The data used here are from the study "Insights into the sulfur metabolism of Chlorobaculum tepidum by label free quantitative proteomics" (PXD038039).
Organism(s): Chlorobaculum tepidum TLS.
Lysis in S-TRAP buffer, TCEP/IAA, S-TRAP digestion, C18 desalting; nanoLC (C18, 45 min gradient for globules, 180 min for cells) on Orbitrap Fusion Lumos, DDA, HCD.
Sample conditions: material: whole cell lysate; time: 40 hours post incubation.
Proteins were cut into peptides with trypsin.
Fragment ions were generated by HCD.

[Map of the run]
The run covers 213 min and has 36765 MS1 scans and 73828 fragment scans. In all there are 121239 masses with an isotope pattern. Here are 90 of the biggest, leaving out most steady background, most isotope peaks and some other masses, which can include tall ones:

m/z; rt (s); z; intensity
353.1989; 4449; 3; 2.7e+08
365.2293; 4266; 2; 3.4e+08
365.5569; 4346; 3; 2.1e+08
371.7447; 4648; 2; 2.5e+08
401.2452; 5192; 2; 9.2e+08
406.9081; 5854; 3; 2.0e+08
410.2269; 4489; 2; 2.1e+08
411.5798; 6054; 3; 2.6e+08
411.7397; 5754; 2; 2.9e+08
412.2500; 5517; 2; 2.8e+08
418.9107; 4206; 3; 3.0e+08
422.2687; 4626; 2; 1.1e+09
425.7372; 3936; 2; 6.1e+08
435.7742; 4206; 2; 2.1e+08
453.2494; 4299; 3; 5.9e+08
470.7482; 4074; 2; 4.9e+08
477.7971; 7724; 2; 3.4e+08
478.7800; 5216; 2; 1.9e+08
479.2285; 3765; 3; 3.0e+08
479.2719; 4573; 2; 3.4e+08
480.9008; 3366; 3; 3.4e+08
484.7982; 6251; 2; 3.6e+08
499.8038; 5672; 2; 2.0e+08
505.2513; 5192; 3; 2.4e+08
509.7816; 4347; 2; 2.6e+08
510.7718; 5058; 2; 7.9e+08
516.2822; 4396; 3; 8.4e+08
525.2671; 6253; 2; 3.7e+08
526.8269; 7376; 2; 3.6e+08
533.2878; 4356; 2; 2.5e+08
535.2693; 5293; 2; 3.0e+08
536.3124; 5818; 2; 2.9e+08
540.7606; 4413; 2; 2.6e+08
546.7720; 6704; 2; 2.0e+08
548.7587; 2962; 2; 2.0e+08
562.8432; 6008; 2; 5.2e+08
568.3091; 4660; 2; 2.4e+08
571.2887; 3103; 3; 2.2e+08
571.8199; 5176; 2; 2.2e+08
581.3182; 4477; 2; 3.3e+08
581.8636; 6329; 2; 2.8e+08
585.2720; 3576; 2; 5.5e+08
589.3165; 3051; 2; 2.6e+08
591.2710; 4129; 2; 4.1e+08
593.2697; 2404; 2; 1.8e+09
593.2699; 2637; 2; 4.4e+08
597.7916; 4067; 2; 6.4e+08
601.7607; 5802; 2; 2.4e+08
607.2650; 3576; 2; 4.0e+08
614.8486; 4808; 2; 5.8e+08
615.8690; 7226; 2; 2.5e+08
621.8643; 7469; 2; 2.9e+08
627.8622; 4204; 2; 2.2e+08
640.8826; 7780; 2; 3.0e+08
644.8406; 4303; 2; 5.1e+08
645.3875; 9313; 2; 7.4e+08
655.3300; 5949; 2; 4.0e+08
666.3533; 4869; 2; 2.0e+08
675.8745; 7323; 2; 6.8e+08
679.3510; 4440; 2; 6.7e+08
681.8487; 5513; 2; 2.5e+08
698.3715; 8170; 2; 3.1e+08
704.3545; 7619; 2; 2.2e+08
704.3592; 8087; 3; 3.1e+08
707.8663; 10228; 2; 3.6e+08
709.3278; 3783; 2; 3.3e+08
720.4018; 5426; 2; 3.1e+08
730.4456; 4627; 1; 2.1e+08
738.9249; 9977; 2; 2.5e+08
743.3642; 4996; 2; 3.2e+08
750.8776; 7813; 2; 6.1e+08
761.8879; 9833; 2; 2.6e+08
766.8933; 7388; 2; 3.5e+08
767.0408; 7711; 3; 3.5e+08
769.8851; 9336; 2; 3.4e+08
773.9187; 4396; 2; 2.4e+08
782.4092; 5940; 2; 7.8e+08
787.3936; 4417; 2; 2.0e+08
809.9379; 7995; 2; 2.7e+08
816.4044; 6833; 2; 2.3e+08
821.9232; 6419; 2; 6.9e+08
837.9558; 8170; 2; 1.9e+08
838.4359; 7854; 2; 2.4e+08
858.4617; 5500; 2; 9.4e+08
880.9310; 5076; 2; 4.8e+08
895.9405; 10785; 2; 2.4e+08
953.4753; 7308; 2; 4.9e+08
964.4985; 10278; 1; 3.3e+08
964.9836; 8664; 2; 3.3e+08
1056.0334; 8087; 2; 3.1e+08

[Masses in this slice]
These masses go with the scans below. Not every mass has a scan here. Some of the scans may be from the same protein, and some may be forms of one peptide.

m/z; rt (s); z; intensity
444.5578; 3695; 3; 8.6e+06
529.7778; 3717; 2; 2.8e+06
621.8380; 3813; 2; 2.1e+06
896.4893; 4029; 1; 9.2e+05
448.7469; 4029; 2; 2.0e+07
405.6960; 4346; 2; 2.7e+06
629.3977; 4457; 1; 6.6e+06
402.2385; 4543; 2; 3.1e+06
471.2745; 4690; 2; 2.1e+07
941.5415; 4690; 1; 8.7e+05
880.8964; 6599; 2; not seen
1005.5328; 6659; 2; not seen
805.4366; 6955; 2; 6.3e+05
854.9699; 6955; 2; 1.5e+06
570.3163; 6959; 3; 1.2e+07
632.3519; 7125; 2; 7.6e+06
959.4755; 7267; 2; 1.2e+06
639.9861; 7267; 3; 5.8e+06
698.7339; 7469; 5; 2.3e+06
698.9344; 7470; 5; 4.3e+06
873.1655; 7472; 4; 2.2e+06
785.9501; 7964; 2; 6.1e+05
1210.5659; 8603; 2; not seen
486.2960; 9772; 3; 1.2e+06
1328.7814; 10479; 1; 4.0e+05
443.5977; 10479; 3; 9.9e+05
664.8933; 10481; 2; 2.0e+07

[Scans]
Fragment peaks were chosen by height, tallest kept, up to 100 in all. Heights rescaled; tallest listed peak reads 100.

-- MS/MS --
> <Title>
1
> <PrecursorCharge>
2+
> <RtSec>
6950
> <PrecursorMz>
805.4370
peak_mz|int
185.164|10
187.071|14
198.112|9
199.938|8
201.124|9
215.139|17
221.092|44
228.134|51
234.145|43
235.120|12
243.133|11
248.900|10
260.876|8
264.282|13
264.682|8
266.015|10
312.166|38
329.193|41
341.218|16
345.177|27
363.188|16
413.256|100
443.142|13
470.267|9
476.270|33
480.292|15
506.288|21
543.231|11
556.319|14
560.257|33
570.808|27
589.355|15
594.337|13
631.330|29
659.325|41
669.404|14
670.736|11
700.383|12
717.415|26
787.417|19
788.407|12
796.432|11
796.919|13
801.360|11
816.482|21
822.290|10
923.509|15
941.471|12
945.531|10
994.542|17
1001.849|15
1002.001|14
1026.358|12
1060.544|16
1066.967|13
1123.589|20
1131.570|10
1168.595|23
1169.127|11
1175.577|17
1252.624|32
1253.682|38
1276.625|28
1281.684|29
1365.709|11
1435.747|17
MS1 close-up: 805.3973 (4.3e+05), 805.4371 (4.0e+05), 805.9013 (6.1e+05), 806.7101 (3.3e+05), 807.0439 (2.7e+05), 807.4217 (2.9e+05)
Peptide call: GAVIEEADRLNIPGR (confidence 0.99)
Protein: Phosphoribosylformylglycinamidine synthase subunit PurL (purL, Q8KD17)
Peak annotations: {"internal AD": 187.071, "internal IE-CO": 215.139, "b3+": 228.134, "internal IE": 243.133, "y3-NH3+": 312.166, "y3+": 329.193, "b4+": 341.218, "y7++": 413.256, "y9++": 506.288, "y5+": 556.319, "y10++": 570.808, "y6+": 669.404, "precursor-H2O++": 796.432, "precursor-NH3++": 796.919, "y8-NH3+": 923.509, "b9+": 941.471, "y9-NH3+": 994.542, "y10-NH3+": 1123.589, "b11+": 1168.595, "y11-NH3+": 1252.624, "a12+": 1253.682, "b12+": 1281.684, "y12-NH3+": 1365.709, "b14+": 1435.747}

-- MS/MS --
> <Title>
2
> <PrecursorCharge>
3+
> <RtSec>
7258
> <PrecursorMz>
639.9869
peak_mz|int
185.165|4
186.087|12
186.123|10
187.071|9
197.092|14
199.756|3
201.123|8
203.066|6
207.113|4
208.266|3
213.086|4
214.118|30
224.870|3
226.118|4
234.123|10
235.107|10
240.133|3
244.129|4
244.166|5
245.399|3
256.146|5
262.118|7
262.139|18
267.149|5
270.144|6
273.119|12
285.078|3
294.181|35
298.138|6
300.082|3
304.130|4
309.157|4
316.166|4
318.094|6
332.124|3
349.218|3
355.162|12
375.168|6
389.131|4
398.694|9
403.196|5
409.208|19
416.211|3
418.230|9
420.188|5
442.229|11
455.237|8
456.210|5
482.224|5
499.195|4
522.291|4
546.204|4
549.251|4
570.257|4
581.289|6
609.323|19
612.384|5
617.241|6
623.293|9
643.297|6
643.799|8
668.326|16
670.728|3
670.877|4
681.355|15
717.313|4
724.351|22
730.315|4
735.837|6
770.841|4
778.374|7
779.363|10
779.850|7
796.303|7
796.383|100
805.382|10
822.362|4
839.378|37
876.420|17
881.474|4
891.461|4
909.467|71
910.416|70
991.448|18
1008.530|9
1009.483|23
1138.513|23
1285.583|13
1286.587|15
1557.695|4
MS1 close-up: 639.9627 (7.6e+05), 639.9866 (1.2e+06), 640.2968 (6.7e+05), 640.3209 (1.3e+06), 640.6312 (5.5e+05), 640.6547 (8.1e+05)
Peptide call: KPDTPAADLVADDSLDFK (confidence 0.99)
Protein: Phosphoribosylformylglycinamidine synthase subunit PurL (purL, Q8KD17)
Peak annotations: {"internal AD": 187.071, "internal SL": 201.123, "internal DS": 203.066, "internal PD": 213.086, "internal PAA": 240.133, "b5++": 270.144, "y2+": 294.181, "internal DDS-H2O": 300.082, "internal DDS": 318.094, "internal PAAD": 355.162, "internal ADDS": 389.131, "b8++": 398.694, "y3+": 409.208, "y7++": 420.188, "b4+": 442.229, "b9++": 455.237, "internal PDTPA": 482.224, "y4+": 522.291, "y5+": 609.323, "b7+": 681.355, "y6+": 724.351, "b8-H2O+": 778.374, "b8-NH3+": 779.363, "b8+": 796.383, "y7+": 839.378, "a9+": 881.474, "b9-H2O+": 891.461, "b9+": 909.467, "y8+": 910.416, "b10+": 1008.530, "y9+": 1009.483}
Probable co-eluting peptide: VNFSGQFFDAHSYGVDK/3 at m/z 639.96, with b2+ 214.118, y2+ 262.139, y4+ 418.230, y5+ 581.289, y6+ 668.326, y7+ 805.382, y8+ 876.420, y9+ 991.448, y10+ 1138.513, y11+ 1285.583, y14+ 1557.695

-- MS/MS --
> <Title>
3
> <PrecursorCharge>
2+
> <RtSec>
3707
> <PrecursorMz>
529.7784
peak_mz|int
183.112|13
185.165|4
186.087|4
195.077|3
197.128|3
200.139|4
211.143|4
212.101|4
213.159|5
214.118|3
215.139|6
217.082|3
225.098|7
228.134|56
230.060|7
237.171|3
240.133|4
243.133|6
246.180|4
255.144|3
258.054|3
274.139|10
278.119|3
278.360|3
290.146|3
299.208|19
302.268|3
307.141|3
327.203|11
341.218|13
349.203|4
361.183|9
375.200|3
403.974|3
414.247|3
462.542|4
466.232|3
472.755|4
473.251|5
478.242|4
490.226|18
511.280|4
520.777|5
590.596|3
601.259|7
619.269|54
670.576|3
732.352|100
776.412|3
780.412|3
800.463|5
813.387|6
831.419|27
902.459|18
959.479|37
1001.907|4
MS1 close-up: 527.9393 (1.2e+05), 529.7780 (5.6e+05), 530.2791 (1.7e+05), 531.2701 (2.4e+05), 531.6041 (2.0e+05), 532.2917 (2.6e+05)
Peptide call: VGAVIEEADR (confidence 0.99)
Protein: Phosphoribosylformylglycinamidine synthase subunit PurL (purL, Q8KD17)
Peak annotations: {"internal VI-CO": 185.165, "a3+": 200.139, "internal VI": 213.159, "internal IE-CO": 215.139, "b3+": 228.134, "internal IE": 243.133, "y2+": 290.146, "a4+": 299.208, "b4+": 327.203, "internal GAVI": 341.218, "y3+": 361.183, "y4+": 490.226, "precursor-H2O++": 520.777, "y5-H2O+": 601.259, "y5+": 619.269, "y6+": 732.352, "y7+": 831.419, "y8+": 902.459, "y9+": 959.479}

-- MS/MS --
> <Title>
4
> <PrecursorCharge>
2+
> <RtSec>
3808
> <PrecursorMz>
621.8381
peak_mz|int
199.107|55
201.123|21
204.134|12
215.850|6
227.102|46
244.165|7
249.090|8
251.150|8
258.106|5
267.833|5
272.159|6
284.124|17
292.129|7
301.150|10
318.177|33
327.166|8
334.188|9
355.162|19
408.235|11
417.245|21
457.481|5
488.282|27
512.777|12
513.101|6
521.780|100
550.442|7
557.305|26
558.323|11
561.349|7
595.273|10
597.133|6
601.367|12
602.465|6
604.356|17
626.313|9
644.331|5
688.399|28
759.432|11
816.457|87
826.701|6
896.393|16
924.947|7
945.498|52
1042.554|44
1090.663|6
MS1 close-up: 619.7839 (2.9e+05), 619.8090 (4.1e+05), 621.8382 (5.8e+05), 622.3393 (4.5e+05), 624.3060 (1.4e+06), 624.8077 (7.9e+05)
Peptide call: VTPEGASIAVNGK (confidence 0.99)
Protein: Phosphoribosylformylglycinamidine synthase subunit PurL (purL, Q8KD17)
Peak annotations: {"internal TP": 199.107, "b2+": 201.123, "y2+": 204.134, "internal PE": 227.102, "internal EGA": 258.106, "internal ASI": 272.159, "internal PEG": 284.124, "y3-NH3+": 301.150, "y3+": 318.177, "internal PEGA": 355.162, "y4+": 417.245, "y5+": 488.282, "y11-H2O++": 512.777, "y11++": 521.780, "y6+": 601.367, "y7+": 688.399, "y8+": 759.432, "y9+": 816.457, "y10+": 945.498, "y11+": 1042.554}

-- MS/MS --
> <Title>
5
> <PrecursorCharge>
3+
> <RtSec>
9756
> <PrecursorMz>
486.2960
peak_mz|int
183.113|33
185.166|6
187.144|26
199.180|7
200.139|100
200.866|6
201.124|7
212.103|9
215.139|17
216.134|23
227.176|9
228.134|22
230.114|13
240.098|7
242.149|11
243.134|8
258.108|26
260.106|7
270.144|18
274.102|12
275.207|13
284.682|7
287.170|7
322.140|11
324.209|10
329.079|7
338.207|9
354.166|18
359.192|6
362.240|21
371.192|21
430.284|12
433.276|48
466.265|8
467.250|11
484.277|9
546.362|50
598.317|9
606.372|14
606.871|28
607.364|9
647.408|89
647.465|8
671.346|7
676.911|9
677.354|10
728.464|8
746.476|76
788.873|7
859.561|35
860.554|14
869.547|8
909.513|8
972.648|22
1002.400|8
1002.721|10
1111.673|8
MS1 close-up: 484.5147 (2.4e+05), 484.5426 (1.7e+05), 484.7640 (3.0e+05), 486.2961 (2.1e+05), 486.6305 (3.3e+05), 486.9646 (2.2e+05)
Peptide call: NLQELLVTLASKK (confidence 0.99)
Protein: Phosphoribosylformylglycinamidine synthase subunit PurL (purL, Q8KD17)
Peak annotations: {"internal VT-H2O": 183.113, "internal TL-CO": 187.144, "internal LL-CO": 199.180, "a2+": 200.139, "internal VT": 201.124, "internal TL": 215.139, "internal SK": 216.134, "internal LL": 227.176, "b2+": 228.134, "internal QE-CO": 230.114, "internal QE-H2O": 240.098, "internal LQ": 242.149, "internal EL": 243.134, "internal QE": 258.108, "y2+": 275.207, "internal ASK": 287.170, "y6++": 324.209, "y3+": 362.240, "internal LQE": 371.192, "y8++": 430.284, "y4+": 433.276, "internal LQEL": 484.277, "y5+": 546.362, "b5+": 598.317, "y11-H2O++": 606.372, "y6+": 647.408, "y7-H2O+": 728.464, "y7+": 746.476, "y8+": 859.561, "y9+": 972.648}

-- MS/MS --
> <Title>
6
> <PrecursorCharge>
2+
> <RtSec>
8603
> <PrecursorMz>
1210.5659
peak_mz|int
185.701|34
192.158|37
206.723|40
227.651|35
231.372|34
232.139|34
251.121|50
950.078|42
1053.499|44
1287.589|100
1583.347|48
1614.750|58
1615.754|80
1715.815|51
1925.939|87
Peptide call: MFDTPITGGNVSFYNETSLGGGR (confidence 0.90)
Protein: Phosphoribosylformylglycinamidine synthase subunit PurL (purL, Q8KD17)
Peak annotations: {"y2+": 232.139, "a2+": 251.121, "y10+": 1053.499, "y12+": 1287.589, "y16+": 1614.750, "y16+ 13C": 1615.754, "y17+": 1715.815, "y19+": 1925.939}

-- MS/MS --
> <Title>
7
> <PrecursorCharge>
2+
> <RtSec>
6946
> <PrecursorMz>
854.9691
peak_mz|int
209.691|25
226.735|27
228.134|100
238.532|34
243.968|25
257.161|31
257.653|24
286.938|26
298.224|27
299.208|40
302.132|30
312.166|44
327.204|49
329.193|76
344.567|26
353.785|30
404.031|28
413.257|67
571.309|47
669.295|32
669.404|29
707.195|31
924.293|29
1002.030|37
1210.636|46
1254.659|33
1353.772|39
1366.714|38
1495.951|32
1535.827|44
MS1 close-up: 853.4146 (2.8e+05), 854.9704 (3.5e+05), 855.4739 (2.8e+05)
Relative to scan 1, the neutral mass is about 99.06 Da heavier. The two peak together, so the shorter may have broken off the longer in the ion source. Recurring here: that scan's y3+ and y6+. Shifted by that mass: that scan's b3+ to 327.204 (b4+ here).
Peptide call: VGAVIEEADRLNIPGR (confidence 0.90)
Protein: Phosphoribosylformylglycinamidine synthase subunit PurL (purL, Q8KD17)
Peak annotations: {"b3+": 228.134, "a4+": 299.208, "y3-NH3+": 312.166, "b4+": 327.204, "y3+": 329.193, "y6+": 669.404, "y14-NH3+": 1535.827}

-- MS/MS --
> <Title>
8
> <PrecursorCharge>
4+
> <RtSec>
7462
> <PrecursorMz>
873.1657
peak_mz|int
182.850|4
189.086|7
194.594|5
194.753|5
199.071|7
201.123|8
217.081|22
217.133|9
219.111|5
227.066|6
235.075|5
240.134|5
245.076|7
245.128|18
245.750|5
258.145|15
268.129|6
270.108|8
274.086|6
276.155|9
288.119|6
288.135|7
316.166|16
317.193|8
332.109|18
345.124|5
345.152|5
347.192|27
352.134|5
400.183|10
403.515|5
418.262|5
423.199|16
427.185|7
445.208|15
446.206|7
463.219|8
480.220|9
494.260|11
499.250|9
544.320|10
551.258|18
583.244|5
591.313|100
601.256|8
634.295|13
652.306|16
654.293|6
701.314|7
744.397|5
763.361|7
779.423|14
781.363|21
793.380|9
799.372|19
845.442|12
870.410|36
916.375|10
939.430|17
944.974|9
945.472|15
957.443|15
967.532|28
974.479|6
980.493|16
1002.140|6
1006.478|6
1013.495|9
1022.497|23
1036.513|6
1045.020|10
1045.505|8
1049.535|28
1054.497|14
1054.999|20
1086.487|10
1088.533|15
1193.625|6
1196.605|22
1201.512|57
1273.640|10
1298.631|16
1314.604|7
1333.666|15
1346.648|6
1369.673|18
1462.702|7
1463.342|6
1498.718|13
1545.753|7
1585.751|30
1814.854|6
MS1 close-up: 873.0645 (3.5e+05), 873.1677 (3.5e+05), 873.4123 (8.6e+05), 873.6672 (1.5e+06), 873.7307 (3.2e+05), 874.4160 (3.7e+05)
Peptide call: DGIHGATFASEDLSEASEDKRPSVQVGDPFAEK (confidence 0.99)
Protein: Phosphoribosylformylglycinamidine synthase subunit PurL (purL, Q8KD17)
Peak annotations: {"internal SE-CO": 189.086, "internal SE-H2O": 199.071, "internal LS": 201.123, "internal SE": 217.081, "internal PF-CO": 217.133, "internal FA": 219.111, "internal ED-H2O": 227.066, "internal ED": 245.076, "internal PF": 245.128, "a3+": 258.145, "b3-H2O+": 268.129, "internal GDP": 270.108, "y2+": 276.155, "internal ASE": 288.119, "internal PFA": 316.166, "internal SED": 332.109, "y3+": 347.192, "internal QVGD": 400.183, "b4+": 423.199, "internal PFAE": 445.208, "b5+": 480.220, "y4+": 494.260, "b6+": 551.258, "y5+": 591.313, "b12++": 601.256, "b7-H2O+": 634.295, "b7+": 652.306, "b14++": 701.314, "y7+": 763.361, "y14++": 779.423, "b8-H2O+": 781.363, "b8+": 799.372, "b9+": 870.410, "b10-H2O+": 939.430, "y17++": 944.974, "y17++ 13C": 945.472, "b10+": 957.443, "y18++": 980.493, "y19++": 1045.020, "b11+": 1086.487, "y20++": 1088.533, "b12+": 1201.512, "y12+": 1273.640, "b13+": 1314.604}
Probable co-eluting peptide: FGM(ox)SAPSSQVM(ox)EHFGFTAENIAAR/3 at m/z 873.06, with y3+ 317.193, b3+ 352.134, y5+ 544.320, y7+ 744.397, y8+ 845.442, y10+ 1049.535, y11+ 1196.605, y12+ 1333.666, y13+ 1462.702

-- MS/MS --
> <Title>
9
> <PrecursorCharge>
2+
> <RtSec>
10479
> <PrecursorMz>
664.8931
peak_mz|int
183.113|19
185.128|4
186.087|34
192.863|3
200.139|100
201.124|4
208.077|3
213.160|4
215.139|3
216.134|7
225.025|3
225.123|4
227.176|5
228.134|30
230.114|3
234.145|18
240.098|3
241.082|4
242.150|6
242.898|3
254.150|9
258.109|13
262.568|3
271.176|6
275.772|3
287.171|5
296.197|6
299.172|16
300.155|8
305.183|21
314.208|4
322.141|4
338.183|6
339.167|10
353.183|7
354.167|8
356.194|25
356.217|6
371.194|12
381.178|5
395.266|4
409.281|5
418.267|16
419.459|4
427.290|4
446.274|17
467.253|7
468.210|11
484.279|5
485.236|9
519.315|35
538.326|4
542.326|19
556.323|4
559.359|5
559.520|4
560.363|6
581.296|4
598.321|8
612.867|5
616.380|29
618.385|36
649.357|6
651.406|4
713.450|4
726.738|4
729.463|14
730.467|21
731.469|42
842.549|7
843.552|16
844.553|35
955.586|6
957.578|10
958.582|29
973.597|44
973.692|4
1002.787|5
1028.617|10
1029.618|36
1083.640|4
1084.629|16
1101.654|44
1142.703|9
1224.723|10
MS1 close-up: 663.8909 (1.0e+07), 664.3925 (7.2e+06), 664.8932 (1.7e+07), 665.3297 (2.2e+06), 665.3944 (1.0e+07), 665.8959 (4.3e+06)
Relative to scan 5, this peptide measures about 128.09 Da lighter. Recurring here: that scan's b2+ and b5+. Shifted by that mass: that scan's y3+ to 234.145 (y2+ here), y4+ to 305.183 (y3+ here), y5+ to 418.267 (y4+ here), y6+ to 519.315 (y5+ here), y7+ to 618.385 (y6+ here).
Peptide call: NLQELLVTLASK (confidence 0.99)
Protein: Phosphoribosylformylglycinamidine synthase subunit PurL (purL, Q8KD17)
Peak annotations: {"internal VT-H2O": 183.113, "internal LA": 185.128, "a2+": 200.139, "internal VT": 201.124, "internal LV": 213.160, "internal TL": 215.139, "y2-H2O+": 216.134, "internal LL": 227.176, "b2+": 228.134, "internal QE-CO": 230.114, "y2+": 234.145, "internal QE-H2O": 240.098, "internal LQ": 242.150, "internal QE": 258.109, "y3-H2O+": 287.171, "internal LVT-H2O": 296.197, "y3+": 305.183, "internal LVT": 314.208, "b3-H2O+": 338.183, "b3-NH3+": 339.167, "internal LQE-H2O": 353.183, "b3+": 356.194, "internal ELL": 356.217, "internal LQE": 371.194, "y4+": 418.267, "internal LLVT": 427.290, "b4-NH3+": 468.210, "internal LQEL": 484.279, "b4+": 485.236, "y5+": 519.315, "y10-H2O++": 542.326, "b5-NH3+": 581.296, "b5+": 598.321, "y6+": 618.385, "y7+": 731.469, "y8+": 844.553, "y9-H2O+": 955.586, "y9+": 973.597, "y10-H2O+": 1083.640, "y10-NH3+": 1084.629, "y10+": 1101.654}
Probable co-eluting peptide: ANIADLLGIGTRL/2 at m/z 663.89, with b2+ 186.087, b3+ 299.172, y4+ 446.274, y5+ 559.359, y6+ 616.380, y7+ 729.463, y8+ 842.549, y9+ 957.578, y10+ 1028.617

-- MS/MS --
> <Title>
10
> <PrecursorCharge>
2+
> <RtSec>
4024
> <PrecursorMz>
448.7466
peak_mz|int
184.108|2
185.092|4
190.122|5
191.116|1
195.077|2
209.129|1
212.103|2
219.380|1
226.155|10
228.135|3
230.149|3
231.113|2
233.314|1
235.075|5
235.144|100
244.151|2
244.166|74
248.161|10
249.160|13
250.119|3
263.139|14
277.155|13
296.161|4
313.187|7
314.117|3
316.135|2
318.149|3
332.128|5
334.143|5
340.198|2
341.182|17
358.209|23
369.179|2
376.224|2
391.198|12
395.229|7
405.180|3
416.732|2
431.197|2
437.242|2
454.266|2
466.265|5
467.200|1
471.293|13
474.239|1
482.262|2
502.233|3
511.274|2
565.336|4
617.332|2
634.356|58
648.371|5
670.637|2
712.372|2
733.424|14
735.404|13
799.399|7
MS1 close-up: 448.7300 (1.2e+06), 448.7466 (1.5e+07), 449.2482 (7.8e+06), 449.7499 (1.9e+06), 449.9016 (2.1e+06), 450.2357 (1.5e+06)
Peptide call: YVYLNPK (confidence 0.99)
Protein: Phosphoribosylformylglycinamidine synthase subunit PurL (purL, Q8KD17)
Peak annotations: {"internal NP-CO": 184.108, "internal NP": 212.103, "y2-H2O+": 226.155, "internal LN": 228.135, "a2+": 235.144, "y2+": 244.166, "internal YL-CO": 249.160, "b2+": 263.139, "internal YL": 277.155, "y3-H2O+": 340.198, "y3-NH3+": 341.182, "y3+": 358.209, "internal VYL": 376.224, "internal YLN": 391.198, "y4-NH3+": 454.266, "y4+": 471.293, "y5-NH3+": 617.332, "y5+": 634.356, "y6+": 733.424}

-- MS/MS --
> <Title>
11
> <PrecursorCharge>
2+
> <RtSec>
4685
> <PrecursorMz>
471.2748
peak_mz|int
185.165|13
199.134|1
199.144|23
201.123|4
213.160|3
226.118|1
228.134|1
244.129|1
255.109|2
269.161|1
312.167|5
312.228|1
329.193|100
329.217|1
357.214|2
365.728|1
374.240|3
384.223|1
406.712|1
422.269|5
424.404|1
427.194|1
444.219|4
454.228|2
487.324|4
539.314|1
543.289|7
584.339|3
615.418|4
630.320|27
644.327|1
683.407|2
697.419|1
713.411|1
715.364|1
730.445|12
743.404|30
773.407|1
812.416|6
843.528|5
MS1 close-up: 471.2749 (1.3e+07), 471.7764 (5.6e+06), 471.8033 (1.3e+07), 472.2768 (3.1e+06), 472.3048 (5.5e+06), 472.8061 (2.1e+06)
Peptide call: VVISVDPGR (confidence 0.99)
Protein: Phosphoribosylformylglycinamidine synthase subunit PurL (purL, Q8KD17)
Peak annotations: {"b2+": 199.144, "internal IS": 201.123, "y3-NH3+": 312.167, "b3+": 312.228, "y3+": 329.193, "y4-NH3+": 427.194, "y4+": 444.219, "y5+": 543.289, "y6+": 630.320, "y7+": 743.404}
Probable co-eluting peptide: VLDKLNIK/2 at m/z 471.80, with b2+ 213.160, y3+ 374.240, y4+ 487.324, y5+ 615.418, b6+ 683.407, y6+ 730.445, y7+ 843.528

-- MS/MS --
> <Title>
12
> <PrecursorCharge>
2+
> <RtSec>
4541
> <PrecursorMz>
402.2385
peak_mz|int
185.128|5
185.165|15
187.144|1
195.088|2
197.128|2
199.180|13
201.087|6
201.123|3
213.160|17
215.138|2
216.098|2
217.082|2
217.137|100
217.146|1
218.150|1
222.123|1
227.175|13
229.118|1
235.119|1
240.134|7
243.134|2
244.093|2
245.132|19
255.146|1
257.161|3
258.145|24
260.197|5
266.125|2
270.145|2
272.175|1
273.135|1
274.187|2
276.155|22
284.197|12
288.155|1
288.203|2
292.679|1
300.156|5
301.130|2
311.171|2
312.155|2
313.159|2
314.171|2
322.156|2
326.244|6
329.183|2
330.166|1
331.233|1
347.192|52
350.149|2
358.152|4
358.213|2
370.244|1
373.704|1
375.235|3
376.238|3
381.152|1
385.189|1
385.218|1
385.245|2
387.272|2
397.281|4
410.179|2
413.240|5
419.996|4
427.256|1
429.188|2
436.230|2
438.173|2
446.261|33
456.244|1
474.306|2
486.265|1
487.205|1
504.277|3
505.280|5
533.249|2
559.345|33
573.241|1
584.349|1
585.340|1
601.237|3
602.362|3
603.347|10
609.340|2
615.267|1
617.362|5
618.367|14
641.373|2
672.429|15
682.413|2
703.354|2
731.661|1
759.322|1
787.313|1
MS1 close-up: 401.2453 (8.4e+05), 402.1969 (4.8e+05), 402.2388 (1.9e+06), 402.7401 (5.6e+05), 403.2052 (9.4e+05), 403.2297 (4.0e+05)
Peptide call: MLIVAEK (confidence 0.98)
Protein: Phosphoribosylformylglycinamidine synthase subunit PurL (purL, Q8KD17)
Peak annotations: {"internal IV-CO": 185.165, "internal LI-CO": 199.180, "internal AE": 201.087, "internal IV": 213.160, "a2+": 217.137, "internal LI": 227.175, "b2+": 245.132, "y2-H2O+": 258.145, "y2+": 276.155, "internal IVA": 284.197, "internal VAE": 300.156, "internal LIV": 326.244, "y3-H2O+": 329.183, "y3-NH3+": 330.166, "y3+": 347.192, "b3+": 358.213, "internal LIVA": 397.281, "internal IVAE": 413.240, "y4+": 446.261, "y5+": 559.345, "y6+": 672.429}
Probable co-eluting peptide: ALLETVR/2 at m/z 401.25, with b2+ 185.128, y2+ 274.187, y3+ 375.235, b4+ 427.256, y4+ 504.277, y5+ 617.362

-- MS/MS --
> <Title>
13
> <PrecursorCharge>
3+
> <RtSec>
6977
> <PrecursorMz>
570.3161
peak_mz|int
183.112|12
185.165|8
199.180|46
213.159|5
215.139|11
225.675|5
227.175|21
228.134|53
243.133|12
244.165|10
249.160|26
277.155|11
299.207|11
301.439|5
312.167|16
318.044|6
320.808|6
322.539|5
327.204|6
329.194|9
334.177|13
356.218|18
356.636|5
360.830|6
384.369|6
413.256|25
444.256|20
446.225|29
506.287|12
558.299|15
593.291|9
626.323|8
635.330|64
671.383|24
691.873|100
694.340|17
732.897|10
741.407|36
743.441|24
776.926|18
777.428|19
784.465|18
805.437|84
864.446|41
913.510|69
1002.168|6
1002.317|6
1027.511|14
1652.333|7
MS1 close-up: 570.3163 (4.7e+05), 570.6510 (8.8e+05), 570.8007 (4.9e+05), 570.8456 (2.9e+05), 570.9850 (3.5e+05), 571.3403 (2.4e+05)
The same neutral mass as scan 7, in a different charge state. Recurring here: that scan's b3+, b4+ and y3+.
Peptide call: VGAVIEEADRLNIPGR (confidence 0.99)
Protein: Phosphoribosylformylglycinamidine synthase subunit PurL (purL, Q8KD17)
Peak annotations: {"internal VI-CO": 185.165, "internal VI": 213.159, "internal IE-CO": 215.139, "b3+": 228.134, "internal IE": 243.133, "a4+": 299.207, "y3-NH3+": 312.167, "b4+": 327.204, "y3+": 329.194, "y7++": 413.256, "y9++": 506.287, "y11-H2O++": 626.323, "y11++": 635.330, "y12++": 691.873, "y13-NH3++": 732.897, "y13++": 741.407, "y14++": 776.926, "y14++ 13C": 777.428, "y15++": 805.437}
Probable co-eluting peptide: IYGITFPSDK/2 at m/z 570.80, with b2+ 277.155, b3+ 334.177, y4+ 446.225, y5+ 593.291, y6+ 694.340, y8+ 864.446, y9+ 1027.511

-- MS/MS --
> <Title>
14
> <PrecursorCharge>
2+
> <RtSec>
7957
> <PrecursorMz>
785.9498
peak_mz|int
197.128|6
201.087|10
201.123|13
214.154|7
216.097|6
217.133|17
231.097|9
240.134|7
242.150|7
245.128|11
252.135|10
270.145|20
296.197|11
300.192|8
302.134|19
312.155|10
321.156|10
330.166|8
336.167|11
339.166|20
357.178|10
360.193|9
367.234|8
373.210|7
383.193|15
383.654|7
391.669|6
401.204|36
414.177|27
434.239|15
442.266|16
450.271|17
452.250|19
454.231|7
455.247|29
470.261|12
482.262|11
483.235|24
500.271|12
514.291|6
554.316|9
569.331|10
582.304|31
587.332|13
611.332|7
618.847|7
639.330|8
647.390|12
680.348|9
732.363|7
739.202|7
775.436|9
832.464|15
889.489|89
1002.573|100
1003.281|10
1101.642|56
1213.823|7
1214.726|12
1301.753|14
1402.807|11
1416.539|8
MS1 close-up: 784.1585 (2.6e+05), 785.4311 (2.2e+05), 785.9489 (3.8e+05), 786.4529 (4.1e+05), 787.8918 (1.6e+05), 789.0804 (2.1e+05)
Peptide call: PATSLVLGGGAPVYIR (confidence 0.99)
Protein: Phosphoribosylformylglycinamidine synthase subunit PurL (purL, Q8KD17)
Peak annotations: {"internal PV": 197.128, "internal SL": 201.123, "a3+": 242.150, "b3-H2O+": 252.135, "b3+": 270.145, "internal SLV": 300.192, "b4-H2O+": 339.166, "b4+": 357.178, "internal PVY": 360.193, "internal ATSL": 373.210, "y3-NH3+": 434.239, "a5+": 442.266, "b5-H2O+": 452.250, "b5+": 470.261, "b6+": 569.331, "y5+": 647.390, "y8+": 832.464, "y9+": 889.489, "y10+": 1002.573, "y11+": 1101.642, "y12+": 1214.726, "y13+": 1301.753, "y14+": 1402.807}

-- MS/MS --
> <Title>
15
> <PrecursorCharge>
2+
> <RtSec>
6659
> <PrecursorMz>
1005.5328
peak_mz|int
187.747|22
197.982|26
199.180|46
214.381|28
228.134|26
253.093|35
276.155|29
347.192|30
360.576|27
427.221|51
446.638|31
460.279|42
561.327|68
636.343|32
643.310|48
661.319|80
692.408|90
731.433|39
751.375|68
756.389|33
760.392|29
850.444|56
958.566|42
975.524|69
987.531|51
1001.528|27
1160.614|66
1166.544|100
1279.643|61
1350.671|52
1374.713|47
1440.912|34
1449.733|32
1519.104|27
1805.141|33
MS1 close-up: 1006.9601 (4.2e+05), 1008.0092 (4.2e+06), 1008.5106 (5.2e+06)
Peptide call: LINSAHDVSDGGLAVTLAEK (confidence 0.99)
Protein: Phosphoribosylformylglycinamidine synthase subunit PurL (purL, Q8KD17)
Peak annotations: {"a2+": 199.180, "internal IN": 228.134, "internal HD": 253.093, "y2+": 276.155, "y3+": 347.192, "y4+": 460.279, "y5+": 561.327, "b6+": 636.343, "y7+": 731.433, "b7+": 751.375, "y15++": 756.389, "b8+": 850.444, "y10+": 958.566, "y12+": 1160.614, "b12+": 1166.544, "b13+": 1279.643, "b14+": 1350.671, "y14+": 1374.713, "b15+": 1449.733}

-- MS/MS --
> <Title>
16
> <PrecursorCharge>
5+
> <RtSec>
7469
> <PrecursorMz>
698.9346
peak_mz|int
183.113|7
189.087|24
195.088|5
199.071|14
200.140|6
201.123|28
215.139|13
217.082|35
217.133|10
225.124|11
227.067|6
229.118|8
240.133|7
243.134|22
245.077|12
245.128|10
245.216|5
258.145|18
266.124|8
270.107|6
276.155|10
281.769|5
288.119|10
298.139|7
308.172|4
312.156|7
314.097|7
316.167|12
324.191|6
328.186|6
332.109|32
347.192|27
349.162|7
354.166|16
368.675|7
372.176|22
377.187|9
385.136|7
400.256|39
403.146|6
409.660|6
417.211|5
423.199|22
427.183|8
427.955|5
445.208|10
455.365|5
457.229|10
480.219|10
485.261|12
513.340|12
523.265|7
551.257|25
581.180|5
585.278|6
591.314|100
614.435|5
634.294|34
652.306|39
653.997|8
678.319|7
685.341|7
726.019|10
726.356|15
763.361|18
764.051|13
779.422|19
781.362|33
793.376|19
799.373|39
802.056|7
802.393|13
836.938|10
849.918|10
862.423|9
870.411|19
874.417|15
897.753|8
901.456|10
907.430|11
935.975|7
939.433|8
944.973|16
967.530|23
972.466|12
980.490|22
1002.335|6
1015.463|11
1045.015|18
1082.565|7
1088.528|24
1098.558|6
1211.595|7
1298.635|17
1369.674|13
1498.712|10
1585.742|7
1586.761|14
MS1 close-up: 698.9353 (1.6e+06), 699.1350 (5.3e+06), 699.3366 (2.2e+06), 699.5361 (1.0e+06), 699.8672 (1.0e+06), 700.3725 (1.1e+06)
Peptide call: DGIHGATFASEDLSEASEDKRPSVQVGDPFAEK picked at isotope +1 (confidence 0.99)
Protein: Phosphoribosylformylglycinamidine synthase subunit PurL (purL, Q8KD17)
Peak annotations: {"internal LS-H2O": 183.113, "internal SE-CO": 189.087, "internal HG": 195.088, "internal SE-H2O": 199.071, "internal LS": 201.123, "internal SE": 217.082, "internal PF-CO": 217.133, "internal ED-H2O": 227.067, "internal DL": 229.118, "internal ED": 245.077, "internal PF": 245.128, "a3+": 258.145, "internal HGA": 266.124, "internal GDP": 270.107, "y2+": 276.155, "internal ASE": 288.119, "internal GIH": 308.172, "internal SED-H2O": 314.097, "internal PFA": 316.167, "internal SED": 332.109, "y3+": 347.192, "internal ASED": 403.146, "b4+": 423.199, "internal PFAE": 445.208, "b5+": 480.219, "a6+": 523.265, "b6+": 551.257, "y5+": 591.314, "b7-H2O+": 634.294, "b7+": 652.306, "y18+++": 653.997, "y20+++": 726.019, "y20+++ 13C": 726.356, "y7+": 763.361, "y14++": 779.422, "b8-H2O+": 781.362, "b8+": 799.373, "y22+++": 802.056, "y22+++ 13C": 802.393, "y15++": 836.938, "y8+": 862.423, "b9+": 870.411, "y16++": 901.456, "y17-H2O++": 935.975, "b10-H2O+": 939.433, "y17++": 944.973, "y18++": 980.490, "y19++": 1045.015, "y20++": 1088.528}

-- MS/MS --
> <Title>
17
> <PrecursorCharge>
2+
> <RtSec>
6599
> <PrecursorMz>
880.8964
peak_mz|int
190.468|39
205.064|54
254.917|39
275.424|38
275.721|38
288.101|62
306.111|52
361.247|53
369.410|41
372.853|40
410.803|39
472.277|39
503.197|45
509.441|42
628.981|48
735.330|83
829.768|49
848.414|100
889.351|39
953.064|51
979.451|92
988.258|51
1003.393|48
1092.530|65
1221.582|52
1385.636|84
Peptide call: GM(ox)TAYELMLSESQER (confidence 0.99)
Protein: Phosphoribosylformylglycinamidine synthase subunit PurL (purL, Q8KD17)
Peak annotations: {"b2+": 205.064, "b3-H2O+": 288.101, "b3+": 306.111, "y6+": 735.330, "y7+": 848.414, "y8+": 979.451, "y9+": 1092.530, "y10+": 1221.582}

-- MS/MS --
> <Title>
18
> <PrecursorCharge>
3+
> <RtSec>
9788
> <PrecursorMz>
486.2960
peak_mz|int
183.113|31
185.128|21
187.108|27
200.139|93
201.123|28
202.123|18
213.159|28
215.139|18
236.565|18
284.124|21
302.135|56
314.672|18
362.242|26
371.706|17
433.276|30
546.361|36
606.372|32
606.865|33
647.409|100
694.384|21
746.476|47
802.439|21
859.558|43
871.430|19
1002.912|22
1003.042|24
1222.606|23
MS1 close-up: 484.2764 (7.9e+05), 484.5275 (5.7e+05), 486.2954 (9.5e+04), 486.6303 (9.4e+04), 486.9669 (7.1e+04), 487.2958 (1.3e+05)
Same precursor as scan 5. Shared peaks include that scan's y3+, y4+, y5+, y6+, y7+ and y8+.
Peptide call: NLQELLVTLASKK (confidence 0.99)
Protein: Phosphoribosylformylglycinamidine synthase subunit PurL (purL, Q8KD17)
Peak annotations: {"internal VT-H2O": 183.113, "internal LA": 185.128, "a2+": 200.139, "internal VT": 201.123, "internal LV": 213.159, "internal TL": 215.139, "y3+": 362.242, "y4+": 433.276, "y5+": 546.361, "y11-H2O++": 606.372, "y11-NH3++": 606.865, "y6+": 647.409, "y7+": 746.476, "y8+": 859.558}

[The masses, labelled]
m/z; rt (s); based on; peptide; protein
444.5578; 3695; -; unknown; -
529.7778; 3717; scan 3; VGAVIEEADR; purL
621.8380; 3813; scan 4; VTPEGASIAVNGK; purL
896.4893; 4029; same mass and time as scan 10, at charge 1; YVYLNPK; purL
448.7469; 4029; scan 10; YVYLNPK; purL
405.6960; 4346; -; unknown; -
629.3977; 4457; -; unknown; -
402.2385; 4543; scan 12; MLIVAEK; purL
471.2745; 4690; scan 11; VVISVDPGR; purL
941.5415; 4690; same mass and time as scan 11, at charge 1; VVISVDPGR; purL
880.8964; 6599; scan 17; GM(ox)TAYELMLSESQER; purL
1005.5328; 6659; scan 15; LINSAHDVSDGGLAVTLAEK; purL
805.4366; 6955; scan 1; GAVIEEADRLNIPGR; purL
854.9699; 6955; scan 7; VGAVIEEADRLNIPGR; purL
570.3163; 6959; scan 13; VGAVIEEADRLNIPGR; purL
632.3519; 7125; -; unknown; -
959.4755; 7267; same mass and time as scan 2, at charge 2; KPDTPAADLVADDSLDFK; purL
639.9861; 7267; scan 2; KPDTPAADLVADDSLDFK; purL
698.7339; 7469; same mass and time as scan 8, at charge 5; DGIHGATFASEDLSEASEDKRPSVQVGDPFAEK; purL
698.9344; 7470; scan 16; DGIHGATFASEDLSEASEDKRPSVQVGDPFAEK picked at isotope +1; purL
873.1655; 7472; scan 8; DGIHGATFASEDLSEASEDKRPSVQVGDPFAEK; purL
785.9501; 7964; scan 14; PATSLVLGGGAPVYIR; purL
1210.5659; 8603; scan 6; MFDTPITGGNVSFYNETSLGGGR; purL
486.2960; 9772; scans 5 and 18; NLQELLVTLASKK; purL
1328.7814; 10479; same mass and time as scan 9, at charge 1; NLQELLVTLASK; purL
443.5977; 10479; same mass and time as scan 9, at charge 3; NLQELLVTLASK; purL
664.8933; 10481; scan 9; NLQELLVTLASK; purL

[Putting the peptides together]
- Scans 1, 2, 3, 4, 5, 6, 7, 8, 9, 10, 11, 12, 13, 14, 15, 16, 17 and 18: 15 peptides of Phosphoribosylformylglycinamidine synthase subunit PurL (purL, Q8KD17). These scans cover residues 216-248, 307-328, 370-385, 391-408, 469-475, 530-552, 622-654, 691-715 and 720-732 of its 759 residues.